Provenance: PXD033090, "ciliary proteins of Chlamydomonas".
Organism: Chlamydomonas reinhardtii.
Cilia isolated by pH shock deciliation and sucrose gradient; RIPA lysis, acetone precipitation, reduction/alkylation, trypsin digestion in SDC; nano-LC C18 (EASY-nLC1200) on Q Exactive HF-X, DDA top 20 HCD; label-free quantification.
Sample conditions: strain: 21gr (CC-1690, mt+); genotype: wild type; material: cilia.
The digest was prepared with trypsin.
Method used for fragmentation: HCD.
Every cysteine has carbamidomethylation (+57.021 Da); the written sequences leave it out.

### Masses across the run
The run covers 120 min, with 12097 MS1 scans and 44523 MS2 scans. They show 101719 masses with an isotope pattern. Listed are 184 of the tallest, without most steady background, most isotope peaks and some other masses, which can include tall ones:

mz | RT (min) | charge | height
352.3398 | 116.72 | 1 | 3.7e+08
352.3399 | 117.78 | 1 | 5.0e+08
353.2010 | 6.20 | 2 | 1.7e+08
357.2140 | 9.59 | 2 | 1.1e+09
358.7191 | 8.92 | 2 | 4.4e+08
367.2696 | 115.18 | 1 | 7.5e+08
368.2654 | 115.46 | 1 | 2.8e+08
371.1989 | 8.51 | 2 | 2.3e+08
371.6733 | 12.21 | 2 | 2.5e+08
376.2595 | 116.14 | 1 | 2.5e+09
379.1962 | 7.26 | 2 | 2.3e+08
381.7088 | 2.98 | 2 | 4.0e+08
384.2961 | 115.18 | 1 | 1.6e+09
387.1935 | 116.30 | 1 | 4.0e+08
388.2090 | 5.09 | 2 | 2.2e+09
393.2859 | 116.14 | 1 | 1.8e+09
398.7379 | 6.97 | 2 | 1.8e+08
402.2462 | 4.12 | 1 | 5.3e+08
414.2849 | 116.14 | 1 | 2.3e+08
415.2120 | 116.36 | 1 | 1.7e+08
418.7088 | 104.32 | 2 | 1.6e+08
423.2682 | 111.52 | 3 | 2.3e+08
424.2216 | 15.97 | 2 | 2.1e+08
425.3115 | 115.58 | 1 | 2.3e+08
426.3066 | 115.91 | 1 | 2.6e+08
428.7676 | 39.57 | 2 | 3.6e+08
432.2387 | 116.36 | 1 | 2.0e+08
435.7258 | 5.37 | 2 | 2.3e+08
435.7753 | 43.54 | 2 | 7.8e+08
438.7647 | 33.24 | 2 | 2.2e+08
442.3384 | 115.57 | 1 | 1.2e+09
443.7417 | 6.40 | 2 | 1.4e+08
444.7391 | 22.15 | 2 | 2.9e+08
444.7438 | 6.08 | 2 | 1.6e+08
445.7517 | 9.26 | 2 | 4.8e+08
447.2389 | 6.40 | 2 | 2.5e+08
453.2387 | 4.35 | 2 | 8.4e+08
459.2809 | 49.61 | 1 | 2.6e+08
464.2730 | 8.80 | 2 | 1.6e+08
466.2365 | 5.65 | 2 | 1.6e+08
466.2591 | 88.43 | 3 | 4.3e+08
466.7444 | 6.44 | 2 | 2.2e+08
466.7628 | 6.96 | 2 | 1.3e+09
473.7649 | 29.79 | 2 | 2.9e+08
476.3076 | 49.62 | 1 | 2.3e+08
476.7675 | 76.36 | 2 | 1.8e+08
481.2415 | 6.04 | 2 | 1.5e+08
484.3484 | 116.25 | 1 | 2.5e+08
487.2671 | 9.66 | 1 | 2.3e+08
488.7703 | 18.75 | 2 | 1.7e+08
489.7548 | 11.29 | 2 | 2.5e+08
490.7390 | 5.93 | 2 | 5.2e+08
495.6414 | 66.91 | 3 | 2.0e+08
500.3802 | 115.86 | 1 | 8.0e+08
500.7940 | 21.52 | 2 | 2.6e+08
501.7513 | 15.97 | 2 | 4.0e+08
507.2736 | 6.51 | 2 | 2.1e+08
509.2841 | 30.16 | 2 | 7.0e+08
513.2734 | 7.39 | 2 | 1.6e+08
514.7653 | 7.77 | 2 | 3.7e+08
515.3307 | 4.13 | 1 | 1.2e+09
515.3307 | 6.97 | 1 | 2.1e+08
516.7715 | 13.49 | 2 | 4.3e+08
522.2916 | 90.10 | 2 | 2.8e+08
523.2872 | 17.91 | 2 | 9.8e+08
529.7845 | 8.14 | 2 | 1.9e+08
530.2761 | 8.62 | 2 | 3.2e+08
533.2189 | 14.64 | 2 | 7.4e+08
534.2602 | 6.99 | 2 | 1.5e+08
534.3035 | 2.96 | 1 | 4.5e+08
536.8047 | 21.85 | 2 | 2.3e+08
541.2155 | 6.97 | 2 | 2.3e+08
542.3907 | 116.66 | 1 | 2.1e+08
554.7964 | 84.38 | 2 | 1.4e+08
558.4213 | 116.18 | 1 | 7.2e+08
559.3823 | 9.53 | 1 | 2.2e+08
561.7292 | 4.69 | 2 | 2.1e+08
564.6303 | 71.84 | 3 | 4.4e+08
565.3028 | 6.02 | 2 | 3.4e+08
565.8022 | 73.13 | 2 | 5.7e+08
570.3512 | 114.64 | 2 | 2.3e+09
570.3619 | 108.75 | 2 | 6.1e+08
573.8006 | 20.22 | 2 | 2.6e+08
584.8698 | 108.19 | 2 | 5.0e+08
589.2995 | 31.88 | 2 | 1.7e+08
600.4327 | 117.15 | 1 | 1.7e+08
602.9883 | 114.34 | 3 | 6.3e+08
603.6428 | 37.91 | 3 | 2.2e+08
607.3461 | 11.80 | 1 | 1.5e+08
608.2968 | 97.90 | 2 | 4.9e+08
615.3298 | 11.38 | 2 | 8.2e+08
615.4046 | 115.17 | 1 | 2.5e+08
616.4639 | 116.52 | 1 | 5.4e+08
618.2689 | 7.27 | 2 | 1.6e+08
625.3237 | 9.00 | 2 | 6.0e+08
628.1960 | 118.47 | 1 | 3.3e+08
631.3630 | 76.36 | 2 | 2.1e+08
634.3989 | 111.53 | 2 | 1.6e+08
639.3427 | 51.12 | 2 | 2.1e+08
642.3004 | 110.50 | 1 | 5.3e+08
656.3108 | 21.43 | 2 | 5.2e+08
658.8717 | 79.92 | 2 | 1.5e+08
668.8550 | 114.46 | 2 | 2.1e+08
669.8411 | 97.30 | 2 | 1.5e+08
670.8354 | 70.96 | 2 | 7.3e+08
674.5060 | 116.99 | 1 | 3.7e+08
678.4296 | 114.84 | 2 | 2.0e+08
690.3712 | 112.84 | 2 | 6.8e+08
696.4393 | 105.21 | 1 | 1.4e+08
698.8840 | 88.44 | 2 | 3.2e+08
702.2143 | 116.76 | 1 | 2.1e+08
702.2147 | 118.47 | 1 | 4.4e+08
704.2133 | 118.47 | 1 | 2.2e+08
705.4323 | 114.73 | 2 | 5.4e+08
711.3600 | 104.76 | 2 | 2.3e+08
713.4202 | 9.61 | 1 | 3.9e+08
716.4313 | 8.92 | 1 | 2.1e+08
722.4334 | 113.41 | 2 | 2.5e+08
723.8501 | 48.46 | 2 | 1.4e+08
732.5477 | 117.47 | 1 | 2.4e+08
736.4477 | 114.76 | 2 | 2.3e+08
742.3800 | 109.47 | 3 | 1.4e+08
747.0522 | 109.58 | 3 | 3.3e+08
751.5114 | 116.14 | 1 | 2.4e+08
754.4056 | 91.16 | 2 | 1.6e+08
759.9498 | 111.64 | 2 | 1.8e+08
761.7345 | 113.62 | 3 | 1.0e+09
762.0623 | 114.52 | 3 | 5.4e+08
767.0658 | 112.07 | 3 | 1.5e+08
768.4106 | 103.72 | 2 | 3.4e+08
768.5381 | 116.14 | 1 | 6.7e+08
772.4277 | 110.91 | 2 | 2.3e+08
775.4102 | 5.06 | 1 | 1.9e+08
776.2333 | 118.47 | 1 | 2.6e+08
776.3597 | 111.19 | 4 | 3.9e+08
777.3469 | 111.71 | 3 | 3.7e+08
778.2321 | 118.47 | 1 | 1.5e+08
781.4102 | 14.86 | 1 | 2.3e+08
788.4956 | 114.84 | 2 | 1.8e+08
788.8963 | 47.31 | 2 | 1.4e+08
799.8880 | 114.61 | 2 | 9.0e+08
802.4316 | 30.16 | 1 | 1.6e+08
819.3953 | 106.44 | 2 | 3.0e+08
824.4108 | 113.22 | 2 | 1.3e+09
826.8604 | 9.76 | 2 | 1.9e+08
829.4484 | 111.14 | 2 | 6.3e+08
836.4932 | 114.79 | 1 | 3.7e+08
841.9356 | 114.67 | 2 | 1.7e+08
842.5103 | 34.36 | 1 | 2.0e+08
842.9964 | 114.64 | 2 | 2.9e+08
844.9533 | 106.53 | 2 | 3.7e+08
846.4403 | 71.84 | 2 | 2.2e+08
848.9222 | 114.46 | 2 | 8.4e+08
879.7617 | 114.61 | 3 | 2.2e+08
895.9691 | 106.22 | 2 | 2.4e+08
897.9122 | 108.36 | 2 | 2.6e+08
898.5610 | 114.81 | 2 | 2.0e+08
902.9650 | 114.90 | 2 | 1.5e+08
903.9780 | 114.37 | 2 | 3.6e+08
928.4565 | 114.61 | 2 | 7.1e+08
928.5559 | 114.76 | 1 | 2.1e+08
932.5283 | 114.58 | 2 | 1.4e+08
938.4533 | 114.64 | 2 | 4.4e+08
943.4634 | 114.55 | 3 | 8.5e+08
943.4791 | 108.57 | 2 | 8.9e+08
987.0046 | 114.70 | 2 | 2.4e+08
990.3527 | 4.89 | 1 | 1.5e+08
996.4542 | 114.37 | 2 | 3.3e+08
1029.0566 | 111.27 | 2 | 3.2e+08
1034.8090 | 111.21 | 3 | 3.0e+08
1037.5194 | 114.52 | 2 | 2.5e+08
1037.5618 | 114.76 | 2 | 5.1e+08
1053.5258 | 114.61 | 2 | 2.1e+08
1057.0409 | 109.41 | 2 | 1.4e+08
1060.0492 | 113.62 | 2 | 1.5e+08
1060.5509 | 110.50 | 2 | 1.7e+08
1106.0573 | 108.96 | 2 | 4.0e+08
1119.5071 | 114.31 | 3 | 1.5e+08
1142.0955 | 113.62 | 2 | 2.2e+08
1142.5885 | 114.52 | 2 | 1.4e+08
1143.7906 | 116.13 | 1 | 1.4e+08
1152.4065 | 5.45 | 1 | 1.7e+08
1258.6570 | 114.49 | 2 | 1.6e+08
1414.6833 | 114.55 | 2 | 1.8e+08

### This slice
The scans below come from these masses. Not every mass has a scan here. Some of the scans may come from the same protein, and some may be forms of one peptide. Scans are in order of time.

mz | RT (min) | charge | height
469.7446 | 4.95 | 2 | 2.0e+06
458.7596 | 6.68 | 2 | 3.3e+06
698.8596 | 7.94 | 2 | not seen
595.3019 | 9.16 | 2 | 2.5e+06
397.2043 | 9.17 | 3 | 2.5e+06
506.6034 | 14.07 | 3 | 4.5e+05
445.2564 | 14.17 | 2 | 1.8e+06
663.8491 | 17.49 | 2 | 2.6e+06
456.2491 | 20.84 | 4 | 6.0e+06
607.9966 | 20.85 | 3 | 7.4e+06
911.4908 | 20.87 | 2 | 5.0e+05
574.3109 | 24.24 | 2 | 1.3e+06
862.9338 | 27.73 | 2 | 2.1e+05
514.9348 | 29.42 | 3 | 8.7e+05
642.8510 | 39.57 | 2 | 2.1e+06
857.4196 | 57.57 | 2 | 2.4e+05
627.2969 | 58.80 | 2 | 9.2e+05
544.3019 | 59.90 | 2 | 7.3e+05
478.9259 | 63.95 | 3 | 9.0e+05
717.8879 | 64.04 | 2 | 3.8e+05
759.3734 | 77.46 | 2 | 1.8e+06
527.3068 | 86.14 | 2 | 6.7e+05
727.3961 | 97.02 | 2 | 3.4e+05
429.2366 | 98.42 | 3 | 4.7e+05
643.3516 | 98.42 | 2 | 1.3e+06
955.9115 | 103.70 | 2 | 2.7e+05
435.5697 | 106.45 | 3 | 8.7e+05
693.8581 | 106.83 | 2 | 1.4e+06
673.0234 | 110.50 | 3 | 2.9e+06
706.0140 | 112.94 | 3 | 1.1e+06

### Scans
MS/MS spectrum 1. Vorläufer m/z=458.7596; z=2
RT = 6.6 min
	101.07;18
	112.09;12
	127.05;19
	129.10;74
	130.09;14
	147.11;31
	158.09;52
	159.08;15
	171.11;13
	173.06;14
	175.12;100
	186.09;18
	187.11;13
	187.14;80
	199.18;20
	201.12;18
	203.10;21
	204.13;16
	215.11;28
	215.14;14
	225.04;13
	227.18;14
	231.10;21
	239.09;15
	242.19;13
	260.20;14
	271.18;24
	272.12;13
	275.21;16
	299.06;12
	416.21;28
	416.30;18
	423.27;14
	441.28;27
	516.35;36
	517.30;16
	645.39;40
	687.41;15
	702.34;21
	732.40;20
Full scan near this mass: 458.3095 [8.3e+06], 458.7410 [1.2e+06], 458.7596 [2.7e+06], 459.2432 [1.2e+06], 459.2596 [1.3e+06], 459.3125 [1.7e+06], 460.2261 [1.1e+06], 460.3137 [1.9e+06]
Interpretation: GDVEGALKK, 98%
From: Uncharacterized protein (CHLRE_06g268800v5, A0A2K3DN83)
Fragment annotation: 129.10 [y1-H2O], 130.09 [y1-NH3], 147.11 [y1], 173.06 [b2], 272.12 [b3], 275.21 [y2], 516.35 [y5], 645.39 [y6]

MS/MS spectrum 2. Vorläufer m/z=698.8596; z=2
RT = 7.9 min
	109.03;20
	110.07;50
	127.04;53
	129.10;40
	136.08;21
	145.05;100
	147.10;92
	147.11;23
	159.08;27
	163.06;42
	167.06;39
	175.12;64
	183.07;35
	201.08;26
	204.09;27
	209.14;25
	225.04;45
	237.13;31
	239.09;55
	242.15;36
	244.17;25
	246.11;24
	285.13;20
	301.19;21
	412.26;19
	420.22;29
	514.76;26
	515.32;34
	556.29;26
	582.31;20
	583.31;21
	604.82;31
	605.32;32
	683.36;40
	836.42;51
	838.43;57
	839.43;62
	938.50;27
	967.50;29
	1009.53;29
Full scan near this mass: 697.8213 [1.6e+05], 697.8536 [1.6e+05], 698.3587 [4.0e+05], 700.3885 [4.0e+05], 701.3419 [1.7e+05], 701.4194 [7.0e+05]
Interpretation: GVGSSAVSLFMWR, 65%
From: PBP domain-containing protein (CHLRE_01g044300v5, A0A2K3E7N8), if the peptide is right
Fragment annotation: 129.10 [a2], 175.12 [y1], 420.22 [y6++], 583.31 [y10-H2O++], 839.43 [y6], 938.50 [y7], 1009.53 [y8]

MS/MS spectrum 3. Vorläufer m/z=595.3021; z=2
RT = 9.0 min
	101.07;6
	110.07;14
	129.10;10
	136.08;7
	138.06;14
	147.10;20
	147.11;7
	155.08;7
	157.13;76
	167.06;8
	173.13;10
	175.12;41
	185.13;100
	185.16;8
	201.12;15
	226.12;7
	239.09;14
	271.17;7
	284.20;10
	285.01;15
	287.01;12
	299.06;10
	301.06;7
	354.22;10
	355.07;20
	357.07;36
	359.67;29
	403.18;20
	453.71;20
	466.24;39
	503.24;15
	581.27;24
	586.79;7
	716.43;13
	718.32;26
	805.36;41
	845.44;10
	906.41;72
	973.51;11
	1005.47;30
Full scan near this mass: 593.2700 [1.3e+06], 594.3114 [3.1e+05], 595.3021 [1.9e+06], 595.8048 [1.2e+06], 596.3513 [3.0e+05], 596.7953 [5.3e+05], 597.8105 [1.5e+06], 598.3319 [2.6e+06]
Interpretation: ALVTSHDYQR, 99%
From: Uncharacterized protein (CHLRE_06g268800v5, A0A2K3DN83)
Fragment annotation: 101.07 [immonium Q], 110.07 [immonium H], 136.08 [immonium Y], 157.13 [a2], 173.13 [int(VT-CO)], 175.12 [y1], 185.13 [b2], 201.12 [int(VT)], 284.20 [b3], 359.67 [y5++], 403.18 [y6++], 453.71 [y7++], 466.24 [y3], 503.24 [y8++], 581.27 [y4], 586.79 [precursor-NH3++], 718.32 [y5], 805.36 [y6], 906.41 [y7], 1005.47 [y8]

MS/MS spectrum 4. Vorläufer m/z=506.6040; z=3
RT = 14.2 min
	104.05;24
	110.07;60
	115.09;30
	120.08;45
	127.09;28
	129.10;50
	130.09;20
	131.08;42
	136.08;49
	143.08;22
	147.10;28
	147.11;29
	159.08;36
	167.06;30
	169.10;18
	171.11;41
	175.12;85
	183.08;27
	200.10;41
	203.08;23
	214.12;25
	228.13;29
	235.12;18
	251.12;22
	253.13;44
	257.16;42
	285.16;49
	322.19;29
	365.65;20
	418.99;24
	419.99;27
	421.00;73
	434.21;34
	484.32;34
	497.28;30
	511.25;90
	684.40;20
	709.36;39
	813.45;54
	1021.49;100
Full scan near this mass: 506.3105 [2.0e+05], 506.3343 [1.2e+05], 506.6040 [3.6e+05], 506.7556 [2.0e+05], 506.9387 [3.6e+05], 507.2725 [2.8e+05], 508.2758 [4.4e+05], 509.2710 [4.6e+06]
Interpretation: IGGGLVPGHGQGQGQR, 90%
From: Uncharacterized protein (CHLRE_06g302250v5, A0A2K3DR52)
Fragment annotation: 110.07 [immonium H], 171.11 [b2], 175.12 [y1], 228.13 [b3], 257.16 [a4], 285.16 [b4], 434.21 [y8++], 511.25 [y10++], 1021.49 [y10]

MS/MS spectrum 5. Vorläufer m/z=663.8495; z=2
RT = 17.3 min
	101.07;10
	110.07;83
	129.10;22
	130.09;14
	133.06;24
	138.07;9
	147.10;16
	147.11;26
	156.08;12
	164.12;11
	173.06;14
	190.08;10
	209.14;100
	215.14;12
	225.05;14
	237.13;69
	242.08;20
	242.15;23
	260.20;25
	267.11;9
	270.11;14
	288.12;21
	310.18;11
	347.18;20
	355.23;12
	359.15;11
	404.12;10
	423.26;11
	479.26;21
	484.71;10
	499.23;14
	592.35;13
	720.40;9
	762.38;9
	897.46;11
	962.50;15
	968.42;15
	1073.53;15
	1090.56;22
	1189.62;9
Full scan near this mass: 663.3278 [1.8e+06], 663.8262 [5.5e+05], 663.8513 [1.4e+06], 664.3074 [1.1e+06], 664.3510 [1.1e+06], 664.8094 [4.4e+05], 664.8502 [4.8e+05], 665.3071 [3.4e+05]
Interpretation: HVQTVCNEVLK, 99%
From: Uncharacterized protein (CHLRE_06g268800v5, A0A2K3DN83)
Fragment annotation: 101.07 [immonium Q], 110.07 [immonium H], 129.10 [y1-H2O], 130.09 [y1-NH3], 147.11 [y1], 209.14 [a2], 237.13 [b2], 260.20 [y2], 347.18 [b3-H2O], 404.12 [int(CNE)], 484.71 [b8++], 762.38 [y6], 962.50 [y8], 968.42 [b8], 1073.53 [y9-NH3], 1090.56 [y9], 1189.62 [y10]

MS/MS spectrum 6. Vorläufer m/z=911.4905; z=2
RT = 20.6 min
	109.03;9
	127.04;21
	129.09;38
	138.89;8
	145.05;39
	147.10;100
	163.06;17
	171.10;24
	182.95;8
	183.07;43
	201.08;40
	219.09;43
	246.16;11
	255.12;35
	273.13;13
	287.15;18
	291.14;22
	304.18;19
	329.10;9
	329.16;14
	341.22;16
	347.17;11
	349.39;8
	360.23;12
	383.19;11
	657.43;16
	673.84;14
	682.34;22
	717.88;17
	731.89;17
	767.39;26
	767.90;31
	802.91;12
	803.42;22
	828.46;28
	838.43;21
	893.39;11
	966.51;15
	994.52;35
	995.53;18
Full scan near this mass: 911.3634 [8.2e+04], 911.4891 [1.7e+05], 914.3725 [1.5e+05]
Interpretation: FRPIGGGATHPAGSGVAAAK, 85%
From: Uncharacterized protein (CHLRE_11g477100v5, A0A2K3D8F0)
Fragment annotation: 287.15 [b2-NH3], 304.18 [b2], 360.23 [y4], 673.84 [b15-NH3++], 682.34 [b15++], 731.89 [b16++], 767.39 [b17++], 767.90 [b17++ isotope], 802.91 [b18++], 828.46 [y10], 838.43 [b19++], 994.52 [b10]

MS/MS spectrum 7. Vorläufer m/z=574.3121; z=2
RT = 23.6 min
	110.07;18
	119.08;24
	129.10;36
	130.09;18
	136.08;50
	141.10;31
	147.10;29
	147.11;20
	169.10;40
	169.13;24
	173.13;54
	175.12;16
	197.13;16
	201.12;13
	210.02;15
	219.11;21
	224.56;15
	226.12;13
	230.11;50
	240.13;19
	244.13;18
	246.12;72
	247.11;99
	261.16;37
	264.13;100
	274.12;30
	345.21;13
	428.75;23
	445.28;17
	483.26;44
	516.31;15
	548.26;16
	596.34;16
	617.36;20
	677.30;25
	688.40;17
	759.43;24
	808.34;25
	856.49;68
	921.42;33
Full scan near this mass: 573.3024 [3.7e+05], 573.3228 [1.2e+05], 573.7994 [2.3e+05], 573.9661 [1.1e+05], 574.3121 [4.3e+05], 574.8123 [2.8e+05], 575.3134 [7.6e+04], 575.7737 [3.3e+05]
Interpretation: QYPAATAAINK, 99%
From: Uncharacterized protein (CHLRE_06g268800v5, A0A2K3DN83)
Fragment annotation: 129.10 [y1-H2O], 130.09 [y1-NH3], 136.08 [immonium Y], 147.11 [y1], 240.13 [int(PAA)], 244.13 [y2-NH3], 261.16 [y2], 264.13 [a2], 274.12 [b2-H2O], 428.75 [y9++], 445.28 [y4], 483.26 [int(PAATAA)], 516.31 [y5], 617.36 [y6], 688.40 [y7], 759.43 [y8], 856.49 [y9]

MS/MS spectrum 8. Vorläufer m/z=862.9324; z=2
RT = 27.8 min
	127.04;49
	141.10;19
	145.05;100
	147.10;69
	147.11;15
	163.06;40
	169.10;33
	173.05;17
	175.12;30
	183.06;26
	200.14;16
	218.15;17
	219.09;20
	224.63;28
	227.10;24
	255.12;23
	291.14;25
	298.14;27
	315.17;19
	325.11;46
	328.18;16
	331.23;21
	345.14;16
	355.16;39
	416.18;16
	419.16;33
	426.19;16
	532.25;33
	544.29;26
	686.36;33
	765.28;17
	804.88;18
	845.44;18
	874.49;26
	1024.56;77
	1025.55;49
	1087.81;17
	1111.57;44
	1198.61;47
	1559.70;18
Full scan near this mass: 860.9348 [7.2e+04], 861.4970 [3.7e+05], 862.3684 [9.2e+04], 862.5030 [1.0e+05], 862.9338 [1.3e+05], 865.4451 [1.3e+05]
Interpretation: APEQTSSPAAVAAGPAGSR, 99%
From: Uncharacterized protein (CHLRE_06g302250v5, A0A2K3DR52)
Fragment annotation: 141.10 [a2], 169.10 [b2], 175.12 [y1], 298.14 [b3], 355.16 [int(PEQ)], 426.19 [b4], 544.29 [y6], 686.36 [y8], 1024.56 [y12], 1111.57 [y13], 1198.61 [y14]

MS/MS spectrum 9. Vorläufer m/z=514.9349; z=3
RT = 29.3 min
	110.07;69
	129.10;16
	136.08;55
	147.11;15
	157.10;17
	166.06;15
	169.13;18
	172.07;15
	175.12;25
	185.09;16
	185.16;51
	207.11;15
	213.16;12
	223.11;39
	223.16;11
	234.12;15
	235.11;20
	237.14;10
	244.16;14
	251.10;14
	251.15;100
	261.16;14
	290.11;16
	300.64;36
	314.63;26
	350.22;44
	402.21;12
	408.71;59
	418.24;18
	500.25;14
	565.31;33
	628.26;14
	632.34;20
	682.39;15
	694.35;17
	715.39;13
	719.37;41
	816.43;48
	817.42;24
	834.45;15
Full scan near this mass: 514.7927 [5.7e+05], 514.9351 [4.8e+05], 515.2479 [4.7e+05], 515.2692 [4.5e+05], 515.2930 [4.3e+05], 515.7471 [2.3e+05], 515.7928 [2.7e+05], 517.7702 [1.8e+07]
Interpretation: HHDTHVPSMLAVAK, 60%
From: Uncharacterized protein (CHLRE_06g268800v5, A0A2K3DN83), if the peptide is right
Fragment annotation: 110.07 [immonium H], 129.10 [y1-H2O], 147.11 [y1], 314.63 [b5++], 628.26 [b5], 694.35 [y13-H2O++]

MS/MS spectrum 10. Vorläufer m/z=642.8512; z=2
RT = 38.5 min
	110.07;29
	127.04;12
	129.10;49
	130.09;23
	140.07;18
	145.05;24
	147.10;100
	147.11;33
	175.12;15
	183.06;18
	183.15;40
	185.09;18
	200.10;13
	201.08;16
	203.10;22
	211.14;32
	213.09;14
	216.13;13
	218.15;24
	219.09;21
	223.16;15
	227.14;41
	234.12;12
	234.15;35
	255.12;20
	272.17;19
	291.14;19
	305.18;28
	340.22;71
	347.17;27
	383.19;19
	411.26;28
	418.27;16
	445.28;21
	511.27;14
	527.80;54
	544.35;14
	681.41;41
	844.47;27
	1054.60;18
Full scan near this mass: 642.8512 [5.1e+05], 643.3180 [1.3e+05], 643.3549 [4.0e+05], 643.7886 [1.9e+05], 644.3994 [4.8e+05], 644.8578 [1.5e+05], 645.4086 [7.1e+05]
Interpretation: ETPLYHVVQAK, 99%
From: Uncharacterized protein (CHLRE_06g268800v5, A0A2K3DN83)
Fragment annotation: 110.07 [immonium H], 129.10 [y1-H2O], 130.09 [y1-NH3], 147.11 [y1], 203.10 [a2], 213.09 [b2-H2O], 218.15 [y2], 445.28 [y4], 511.27 [int(PLYH)], 527.80 [y9++], 544.35 [y5], 681.41 [y6], 844.47 [y7], 1054.60 [y9]

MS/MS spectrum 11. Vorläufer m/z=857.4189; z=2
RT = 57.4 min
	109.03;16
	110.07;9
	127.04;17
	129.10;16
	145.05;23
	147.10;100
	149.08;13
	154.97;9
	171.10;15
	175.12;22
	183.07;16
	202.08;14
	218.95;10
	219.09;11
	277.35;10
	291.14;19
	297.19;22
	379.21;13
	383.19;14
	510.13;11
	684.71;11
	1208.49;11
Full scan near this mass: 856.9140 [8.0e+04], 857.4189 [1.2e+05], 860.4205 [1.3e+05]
Interpretation: none found

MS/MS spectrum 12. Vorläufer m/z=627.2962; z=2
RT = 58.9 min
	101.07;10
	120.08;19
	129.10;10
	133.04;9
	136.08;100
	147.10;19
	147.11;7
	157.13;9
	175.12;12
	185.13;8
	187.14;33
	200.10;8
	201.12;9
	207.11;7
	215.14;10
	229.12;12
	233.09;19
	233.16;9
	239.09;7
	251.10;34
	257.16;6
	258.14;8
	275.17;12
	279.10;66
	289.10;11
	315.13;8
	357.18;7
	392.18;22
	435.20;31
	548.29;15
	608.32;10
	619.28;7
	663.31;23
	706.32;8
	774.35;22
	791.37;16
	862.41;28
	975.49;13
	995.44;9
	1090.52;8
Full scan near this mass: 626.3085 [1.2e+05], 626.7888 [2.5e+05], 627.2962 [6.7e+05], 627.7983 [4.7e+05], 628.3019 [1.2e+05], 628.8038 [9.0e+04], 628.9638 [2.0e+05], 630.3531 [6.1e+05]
Interpretation: YDLAQDLCQK, 99%
From: Uncharacterized protein (CHLRE_06g268800v5, A0A2K3DN83)
Fragment annotation: 101.07 [immonium Q], 129.10 [y1-H2O], 133.04 [immonium C(cam)], 136.08 [immonium Y], 147.11 [y1], 157.13 [int(LA-CO)], 185.13 [int(LA)], 200.10 [int(AQ)], 201.12 [int(DL-CO)], 229.12 [int(DL)], 251.10 [a2], 257.16 [y2-H2O], 258.14 [y2-NH3], 275.17 [y2], 279.10 [b2], 289.10 [int(CQ)], 315.13 [int(AQD)], 357.18 [int(QDL)], 392.18 [b3], 435.20 [y3], 548.29 [y4], 663.31 [y5], 774.35 [y6-NH3], 791.37 [y6], 862.41 [y7], 975.49 [y8], 1090.52 [y9]

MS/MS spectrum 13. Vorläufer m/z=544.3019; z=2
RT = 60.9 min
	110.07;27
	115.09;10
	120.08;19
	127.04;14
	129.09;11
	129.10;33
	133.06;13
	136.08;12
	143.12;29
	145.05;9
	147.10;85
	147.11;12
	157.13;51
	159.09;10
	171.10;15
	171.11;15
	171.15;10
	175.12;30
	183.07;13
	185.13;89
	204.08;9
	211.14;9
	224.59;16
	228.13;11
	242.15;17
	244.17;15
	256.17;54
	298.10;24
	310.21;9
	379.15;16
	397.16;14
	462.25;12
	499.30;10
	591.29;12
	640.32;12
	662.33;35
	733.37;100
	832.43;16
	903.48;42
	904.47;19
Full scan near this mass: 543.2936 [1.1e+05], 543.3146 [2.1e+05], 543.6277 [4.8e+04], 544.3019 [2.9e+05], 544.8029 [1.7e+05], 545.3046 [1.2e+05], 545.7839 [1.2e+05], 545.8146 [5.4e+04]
Interpretation: LAAVAAEMGVR, 99%
From: Uncharacterized protein (CHLRE_03g180151v5, A8IDF2)
Fragment annotation: 143.12 [int(AV-CO)], 157.13 [a2], 171.11 [int(AV)], 175.12 [y1], 185.13 [b2], 242.15 [int(AAV)], 256.17 [b3], 462.25 [y4], 591.29 [y5], 662.33 [y6], 733.37 [y7], 832.43 [y8], 903.48 [y9]

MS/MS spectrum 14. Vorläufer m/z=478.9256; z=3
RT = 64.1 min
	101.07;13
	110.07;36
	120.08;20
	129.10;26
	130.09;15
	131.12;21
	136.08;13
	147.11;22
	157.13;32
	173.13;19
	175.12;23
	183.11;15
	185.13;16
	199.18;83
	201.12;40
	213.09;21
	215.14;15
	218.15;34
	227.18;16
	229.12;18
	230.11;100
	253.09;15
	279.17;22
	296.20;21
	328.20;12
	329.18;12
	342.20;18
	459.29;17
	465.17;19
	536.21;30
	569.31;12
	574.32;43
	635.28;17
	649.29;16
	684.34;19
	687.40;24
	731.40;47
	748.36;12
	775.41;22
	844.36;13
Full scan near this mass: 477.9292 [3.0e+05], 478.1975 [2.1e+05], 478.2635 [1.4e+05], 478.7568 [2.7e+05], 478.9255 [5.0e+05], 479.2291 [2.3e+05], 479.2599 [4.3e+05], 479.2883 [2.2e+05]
Interpretation: VPDHDAIIDLQAK, 99%
From: Uncharacterized protein (CHLRE_06g268800v5, A0A2K3DN83)
Fragment annotation: 101.07 [immonium Q], 110.07 [immonium H], 129.10 [y1-H2O], 130.09 [y1-NH3], 147.11 [y1], 201.12 [y2-NH3], 218.15 [y2], 328.20 [y3-H2O], 329.18 [y3-NH3], 342.20 [int(IID)], 459.29 [y4], 465.17 [int(PDHD)], 536.21 [int(PDHDA)], 574.32 [y5], 635.28 [b6], 649.29 [int(PDHDAI)], 687.40 [y6], 748.36 [b7]

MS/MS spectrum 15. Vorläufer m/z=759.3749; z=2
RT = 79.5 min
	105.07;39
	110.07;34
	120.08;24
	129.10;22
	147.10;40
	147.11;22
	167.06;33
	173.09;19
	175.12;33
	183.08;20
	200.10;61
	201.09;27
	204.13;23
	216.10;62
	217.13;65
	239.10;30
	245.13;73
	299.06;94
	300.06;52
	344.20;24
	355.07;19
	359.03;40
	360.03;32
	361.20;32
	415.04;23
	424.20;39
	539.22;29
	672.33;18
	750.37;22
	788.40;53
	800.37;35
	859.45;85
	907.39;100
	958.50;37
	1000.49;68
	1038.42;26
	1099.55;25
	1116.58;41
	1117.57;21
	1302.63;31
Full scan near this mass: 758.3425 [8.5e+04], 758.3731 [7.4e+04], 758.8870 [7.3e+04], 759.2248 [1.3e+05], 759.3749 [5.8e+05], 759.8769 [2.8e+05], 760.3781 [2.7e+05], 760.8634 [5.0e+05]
Interpretation: SQGEGTVAGGLAEWR, 99%
From: Cytoplasmic dynein 2 light intermediate chain 1 (D1BLIC, Q7XA07)
Fragment annotation: 175.12 [y1], 216.10 [b2], 245.13 [a3], 361.20 [y2], 750.37 [precursor-H2O++], 788.40 [y7], 859.45 [y8], 958.50 [y9], 1099.55 [y11-NH3], 1116.58 [y11], 1302.63 [y13]

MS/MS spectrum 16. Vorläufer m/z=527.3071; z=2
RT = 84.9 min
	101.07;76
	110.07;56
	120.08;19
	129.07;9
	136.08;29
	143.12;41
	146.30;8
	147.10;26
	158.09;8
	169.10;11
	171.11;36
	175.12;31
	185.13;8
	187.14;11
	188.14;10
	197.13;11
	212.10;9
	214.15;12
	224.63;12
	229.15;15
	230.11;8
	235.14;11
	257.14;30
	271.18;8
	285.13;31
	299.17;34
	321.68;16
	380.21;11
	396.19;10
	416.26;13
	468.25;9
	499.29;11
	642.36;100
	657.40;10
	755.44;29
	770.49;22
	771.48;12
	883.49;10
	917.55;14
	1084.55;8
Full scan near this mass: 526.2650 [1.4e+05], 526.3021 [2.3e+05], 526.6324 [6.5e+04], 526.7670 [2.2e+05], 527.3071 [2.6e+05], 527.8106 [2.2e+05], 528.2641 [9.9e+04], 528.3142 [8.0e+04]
Interpretation: GLQLPEQLR, 99%
From: Cytoplasmic dynein 2 light intermediate chain 1 (D1BLIC, Q7XA07)
Fragment annotation: 101.07 [immonium Q], 143.12 [a2], 158.09 [y1-NH3], 171.11 [b2], 175.12 [y1], 271.18 [a3], 299.17 [b3], 321.68 [y5++], 416.26 [y3], 642.36 [y5], 755.44 [y6], 883.49 [y7]

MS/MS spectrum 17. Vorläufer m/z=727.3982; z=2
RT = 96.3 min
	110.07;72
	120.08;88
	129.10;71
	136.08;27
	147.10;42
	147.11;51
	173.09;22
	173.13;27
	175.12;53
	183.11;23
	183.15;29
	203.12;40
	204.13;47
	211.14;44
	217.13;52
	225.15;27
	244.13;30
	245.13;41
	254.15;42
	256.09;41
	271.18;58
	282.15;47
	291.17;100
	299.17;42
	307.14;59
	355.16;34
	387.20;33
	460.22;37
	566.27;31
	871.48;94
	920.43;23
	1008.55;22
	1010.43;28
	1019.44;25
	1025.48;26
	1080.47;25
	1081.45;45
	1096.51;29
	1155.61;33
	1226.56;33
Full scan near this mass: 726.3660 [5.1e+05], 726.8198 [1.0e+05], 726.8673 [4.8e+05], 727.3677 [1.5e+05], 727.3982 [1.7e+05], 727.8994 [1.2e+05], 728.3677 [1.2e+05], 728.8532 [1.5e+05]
Interpretation: unassigned

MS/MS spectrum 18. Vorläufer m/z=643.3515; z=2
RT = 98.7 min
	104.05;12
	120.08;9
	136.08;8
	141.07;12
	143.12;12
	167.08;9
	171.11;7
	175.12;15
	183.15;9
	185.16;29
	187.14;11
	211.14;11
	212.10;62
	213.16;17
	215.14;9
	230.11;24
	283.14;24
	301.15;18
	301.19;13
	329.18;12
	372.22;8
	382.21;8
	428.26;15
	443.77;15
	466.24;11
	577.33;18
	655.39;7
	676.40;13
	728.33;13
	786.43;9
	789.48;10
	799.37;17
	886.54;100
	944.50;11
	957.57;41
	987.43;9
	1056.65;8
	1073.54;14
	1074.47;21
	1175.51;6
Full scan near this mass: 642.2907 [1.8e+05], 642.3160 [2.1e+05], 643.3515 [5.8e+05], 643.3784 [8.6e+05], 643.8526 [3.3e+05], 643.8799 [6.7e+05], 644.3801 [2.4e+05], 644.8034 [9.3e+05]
Interpretation: VLESAMNLPGVR, 99%
From: Uncharacterized protein (CHLRE_06g268800v5, A0A2K3DN83)
Fragment annotation: 104.05 [immonium M], 175.12 [y1], 185.16 [a2], 213.16 [b2], 382.21 [int(NLPG)], 428.26 [y4], 655.39 [y6], 728.33 [b7-NH3], 786.43 [y7], 944.50 [y9], 1073.54 [y10]
Likely also present: GTAVAPLVTLSTR, charge 2, m/z 643.38; its peaks: 230.11 [b3], 329.18 [b4], 577.33 [y5], 676.40 [y6], 789.48 [y7], 886.54 [y8], 957.57 [y9]

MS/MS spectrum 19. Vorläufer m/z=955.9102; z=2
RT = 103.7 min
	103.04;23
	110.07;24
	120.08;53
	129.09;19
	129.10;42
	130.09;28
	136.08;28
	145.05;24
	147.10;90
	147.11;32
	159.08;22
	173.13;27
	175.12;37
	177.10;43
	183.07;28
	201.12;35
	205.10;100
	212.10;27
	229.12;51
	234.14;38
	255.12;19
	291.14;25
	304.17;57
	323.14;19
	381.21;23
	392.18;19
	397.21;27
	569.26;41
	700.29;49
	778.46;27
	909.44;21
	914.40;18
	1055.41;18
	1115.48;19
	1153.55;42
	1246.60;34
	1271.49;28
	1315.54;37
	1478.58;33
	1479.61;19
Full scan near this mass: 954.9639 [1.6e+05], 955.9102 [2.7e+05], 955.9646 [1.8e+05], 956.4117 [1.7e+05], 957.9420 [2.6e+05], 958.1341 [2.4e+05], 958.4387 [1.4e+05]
Interpretation: GFVEYGDQTDVMGDYSK, 99%
From: Peptidase M11 gametolysin domain-containing protein (CHLRE_09g393700v5, A8IZV1)
Fragment annotation: 120.08 [immonium F], 129.10 [y1-H2O], 130.09 [y1-NH3], 136.08 [immonium Y], 147.11 [y1], 177.10 [a2], 201.12 [int(VE-CO)], 205.10 [b2], 229.12 [int(VE)], 234.14 [y2], 304.17 [b3], 397.21 [y3], 569.26 [y5], 700.29 [y6], 914.40 [y8], 1315.54 [y12]

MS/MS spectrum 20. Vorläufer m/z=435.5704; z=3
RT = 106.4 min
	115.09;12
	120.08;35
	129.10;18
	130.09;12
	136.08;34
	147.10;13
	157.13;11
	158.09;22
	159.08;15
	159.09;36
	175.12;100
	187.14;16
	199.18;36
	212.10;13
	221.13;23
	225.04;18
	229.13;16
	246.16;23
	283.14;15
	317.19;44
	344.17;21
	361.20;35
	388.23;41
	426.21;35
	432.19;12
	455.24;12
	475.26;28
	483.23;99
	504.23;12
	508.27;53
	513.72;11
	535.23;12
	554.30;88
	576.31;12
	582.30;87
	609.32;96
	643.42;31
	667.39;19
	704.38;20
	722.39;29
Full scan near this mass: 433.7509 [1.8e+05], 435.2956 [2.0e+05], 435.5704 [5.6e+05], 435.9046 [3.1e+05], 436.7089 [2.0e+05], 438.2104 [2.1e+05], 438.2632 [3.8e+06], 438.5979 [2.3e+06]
Interpretation: RPGDGVLTFWR as its M+1 isotope, 99%
From: Uncharacterized protein (CHLRE_06g268800v5, A0A2K3DN83)
Fragment annotation: 120.08 [immonium F], 158.09 [y1-NH3], 159.09 [immonium W], 175.12 [y1], 283.14 [b6-NH3++], 344.17 [y2-NH3], 361.20 [y2], 426.21 [b4], 455.24 [a5], 483.23 [b5], 508.27 [y3], 554.30 [a6], 582.30 [b6], 609.32 [y4], 704.38 [y5-H2O], 722.39 [y5]

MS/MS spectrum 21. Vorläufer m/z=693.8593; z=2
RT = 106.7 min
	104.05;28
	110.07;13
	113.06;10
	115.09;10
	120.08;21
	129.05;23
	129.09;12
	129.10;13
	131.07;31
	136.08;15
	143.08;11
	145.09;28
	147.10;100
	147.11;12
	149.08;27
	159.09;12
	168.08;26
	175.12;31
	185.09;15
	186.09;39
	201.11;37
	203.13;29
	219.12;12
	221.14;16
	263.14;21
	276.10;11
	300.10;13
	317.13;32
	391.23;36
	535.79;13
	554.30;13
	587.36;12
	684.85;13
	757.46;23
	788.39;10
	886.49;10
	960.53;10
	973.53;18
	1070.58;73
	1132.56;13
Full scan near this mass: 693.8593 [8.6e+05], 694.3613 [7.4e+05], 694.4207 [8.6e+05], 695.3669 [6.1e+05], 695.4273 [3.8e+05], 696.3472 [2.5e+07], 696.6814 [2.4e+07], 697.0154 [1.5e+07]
Interpretation: QGMPSEGLGLLER, 99%
From: Uncharacterized protein (CHLRE_06g268800v5, A0A2K3DN83)
Fragment annotation: 104.05 [immonium M], 168.08 [b2-H2O], 175.12 [y1], 186.09 [b2], 300.10 [b3-NH3], 317.13 [b3], 535.79 [y10++], 587.36 [y5], 684.85 [precursor-H2O++], 757.46 [y7], 886.49 [y8], 973.53 [y9], 1070.58 [y10]

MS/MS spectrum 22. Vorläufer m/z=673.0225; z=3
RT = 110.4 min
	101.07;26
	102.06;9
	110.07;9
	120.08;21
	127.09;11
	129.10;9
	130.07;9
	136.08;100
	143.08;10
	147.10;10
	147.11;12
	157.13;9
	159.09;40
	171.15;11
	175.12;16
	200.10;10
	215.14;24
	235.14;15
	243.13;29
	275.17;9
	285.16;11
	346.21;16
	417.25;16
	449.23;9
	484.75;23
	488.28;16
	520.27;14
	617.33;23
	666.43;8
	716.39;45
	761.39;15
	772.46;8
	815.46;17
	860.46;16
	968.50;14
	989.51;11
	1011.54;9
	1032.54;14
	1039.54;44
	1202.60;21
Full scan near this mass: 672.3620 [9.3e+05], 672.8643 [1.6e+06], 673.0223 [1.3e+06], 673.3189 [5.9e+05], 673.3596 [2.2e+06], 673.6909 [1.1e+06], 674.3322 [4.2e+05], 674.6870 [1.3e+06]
Interpretation: AAQLRPEMAAYVVEAAAQK, 99%
From: Uncharacterized protein (CHLRE_06g268800v5, A0A2K3DN83)
Fragment annotation: 101.07 [immonium Q], 102.06 [immonium E], 129.10 [y1-H2O], 136.08 [immonium Y], 143.08 [b2], 147.11 [y1], 200.10 [int(AQ)], 275.17 [y2], 346.21 [y3], 417.25 [y4], 449.23 [b8++], 484.75 [b9++], 488.28 [y5], 520.27 [b10++], 617.33 [y6], 716.39 [y7], 815.46 [y8], 968.50 [b9], 1011.54 [a10], 1032.54 [y10-NH3], 1039.54 [b10], 1202.60 [b11]

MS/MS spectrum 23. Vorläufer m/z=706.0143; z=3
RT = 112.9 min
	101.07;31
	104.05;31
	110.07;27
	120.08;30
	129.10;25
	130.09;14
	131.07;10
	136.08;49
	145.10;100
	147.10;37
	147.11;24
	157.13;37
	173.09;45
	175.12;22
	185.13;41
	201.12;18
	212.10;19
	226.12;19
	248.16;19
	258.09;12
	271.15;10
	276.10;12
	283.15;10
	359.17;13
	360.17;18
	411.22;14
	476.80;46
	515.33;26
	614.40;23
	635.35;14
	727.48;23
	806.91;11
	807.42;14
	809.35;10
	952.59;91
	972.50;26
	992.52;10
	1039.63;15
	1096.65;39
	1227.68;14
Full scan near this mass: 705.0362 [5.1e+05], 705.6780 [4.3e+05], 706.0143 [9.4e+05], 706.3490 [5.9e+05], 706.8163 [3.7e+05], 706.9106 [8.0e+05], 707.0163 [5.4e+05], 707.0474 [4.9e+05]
Interpretation: TASDQPCLHLASFYLYTK as its M+1 isotope, 90%
From: Uncharacterized protein (CHLRE_06g268800v5, A0A2K3DN83)
Fragment annotation: 101.07 [immonium Q], 110.07 [immonium H], 120.08 [immonium F], 129.10 [y1-H2O], 130.09 [y1-NH3], 136.08 [immonium Y], 145.10 [a2], 147.11 [y1], 173.09 [b2], 248.16 [y2], 411.22 [y3], 806.91 [y13++], 807.42 [y13++ isotope], 992.52 [y8]

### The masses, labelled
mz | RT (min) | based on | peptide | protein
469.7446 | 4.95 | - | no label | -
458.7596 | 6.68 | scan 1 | GDVEGALKK | Uncharacterized protein (A0A2K3DN83)
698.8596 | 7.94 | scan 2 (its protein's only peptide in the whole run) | GVGSSAVSLFMWR (uncertain) | PBP domain-containing protein (A0A2K3E7N8), if the peptide is right (rests on one peptide)
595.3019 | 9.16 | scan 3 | ALVTSHDYQR | Uncharacterized protein (A0A2K3DN83)
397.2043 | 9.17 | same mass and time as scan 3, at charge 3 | ALVTSHDYQR | Uncharacterized protein (A0A2K3DN83)
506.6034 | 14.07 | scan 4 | IGGGLVPGHGQGQGQR | Uncharacterized protein (A0A2K3DR52)
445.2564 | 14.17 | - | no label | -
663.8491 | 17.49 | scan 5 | HVQTVCNEVLK | Uncharacterized protein (A0A2K3DN83)
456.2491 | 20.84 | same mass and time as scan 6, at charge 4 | FRPIGGGATHPAGSGVAAAK | Uncharacterized protein (A0A2K3D8F0)
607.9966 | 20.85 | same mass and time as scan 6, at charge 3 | FRPIGGGATHPAGSGVAAAK | Uncharacterized protein (A0A2K3D8F0)
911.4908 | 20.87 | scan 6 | FRPIGGGATHPAGSGVAAAK | Uncharacterized protein (A0A2K3D8F0)
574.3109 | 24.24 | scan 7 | QYPAATAAINK | Uncharacterized protein (A0A2K3DN83)
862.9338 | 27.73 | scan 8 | APEQTSSPAAVAAGPAGSR | Uncharacterized protein (A0A2K3DR52)
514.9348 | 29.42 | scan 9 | HHDTHVPSMLAVAK (uncertain) | Uncharacterized protein (A0A2K3DN83), if the peptide is right
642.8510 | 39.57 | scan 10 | ETPLYHVVQAK | Uncharacterized protein (A0A2K3DN83)
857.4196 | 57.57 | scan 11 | no label | -
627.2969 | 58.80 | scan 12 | YDLAQDLCQK | Uncharacterized protein (A0A2K3DN83)
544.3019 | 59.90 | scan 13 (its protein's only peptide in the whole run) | LAAVAAEMGVR | Uncharacterized protein (A8IDF2) (rests on one peptide)
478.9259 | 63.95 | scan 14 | VPDHDAIIDLQAK | Uncharacterized protein (A0A2K3DN83)
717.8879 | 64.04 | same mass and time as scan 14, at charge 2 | VPDHDAIIDLQAK | Uncharacterized protein (A0A2K3DN83)
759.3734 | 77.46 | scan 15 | SQGEGTVAGGLAEWR | D1BLIC
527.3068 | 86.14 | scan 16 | GLQLPEQLR | D1BLIC
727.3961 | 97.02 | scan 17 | no label | -
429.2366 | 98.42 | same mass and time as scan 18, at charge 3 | VLESAMNLPGVR | Uncharacterized protein (A0A2K3DN83)
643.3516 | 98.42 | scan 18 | VLESAMNLPGVR | Uncharacterized protein (A0A2K3DN83)
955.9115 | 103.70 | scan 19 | GFVEYGDQTDVMGDYSK | Peptidase M11 gametolysin domain-containing protein (A8IZV1)
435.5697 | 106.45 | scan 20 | RPGDGVLTFWR as its M+1 isotope | Uncharacterized protein (A0A2K3DN83)
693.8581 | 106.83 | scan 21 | QGMPSEGLGLLER | Uncharacterized protein (A0A2K3DN83)
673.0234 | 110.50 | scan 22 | AAQLRPEMAAYVVEAAAQK | Uncharacterized protein (A0A2K3DN83)
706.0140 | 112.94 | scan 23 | TASDQPCLHLASFYLYTK as its M+1 isotope | Uncharacterized protein (A0A2K3DN83)

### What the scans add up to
- Scans 1, 3, 5, 7, 10, 12, 14, 18, 20, 21, 22 and 23: 12 peptides of Uncharacterized protein (CHLRE_06g268800v5, A0A2K3DN83). These scans cover residues 20-30, 32-42, 85-97, 104-121, 325-343, 447-459, 600-610, 624-635, 713-721, 810-819, 852-862 and 1252-1261 of its 1355 residues. Scan 9 may belong here too.
- Scans 4 and 8: 2 peptides of Uncharacterized protein (CHLRE_06g302250v5, A0A2K3DR52). These scans cover residues 155-173 and 948-963 of its 992 residues.
- Scans 15 and 16: 2 peptides of Cytoplasmic dynein 2 light intermediate chain 1 (D1BLIC, Q7XA07). These scans cover residues 165-173 and 304-318 of its 427 residues.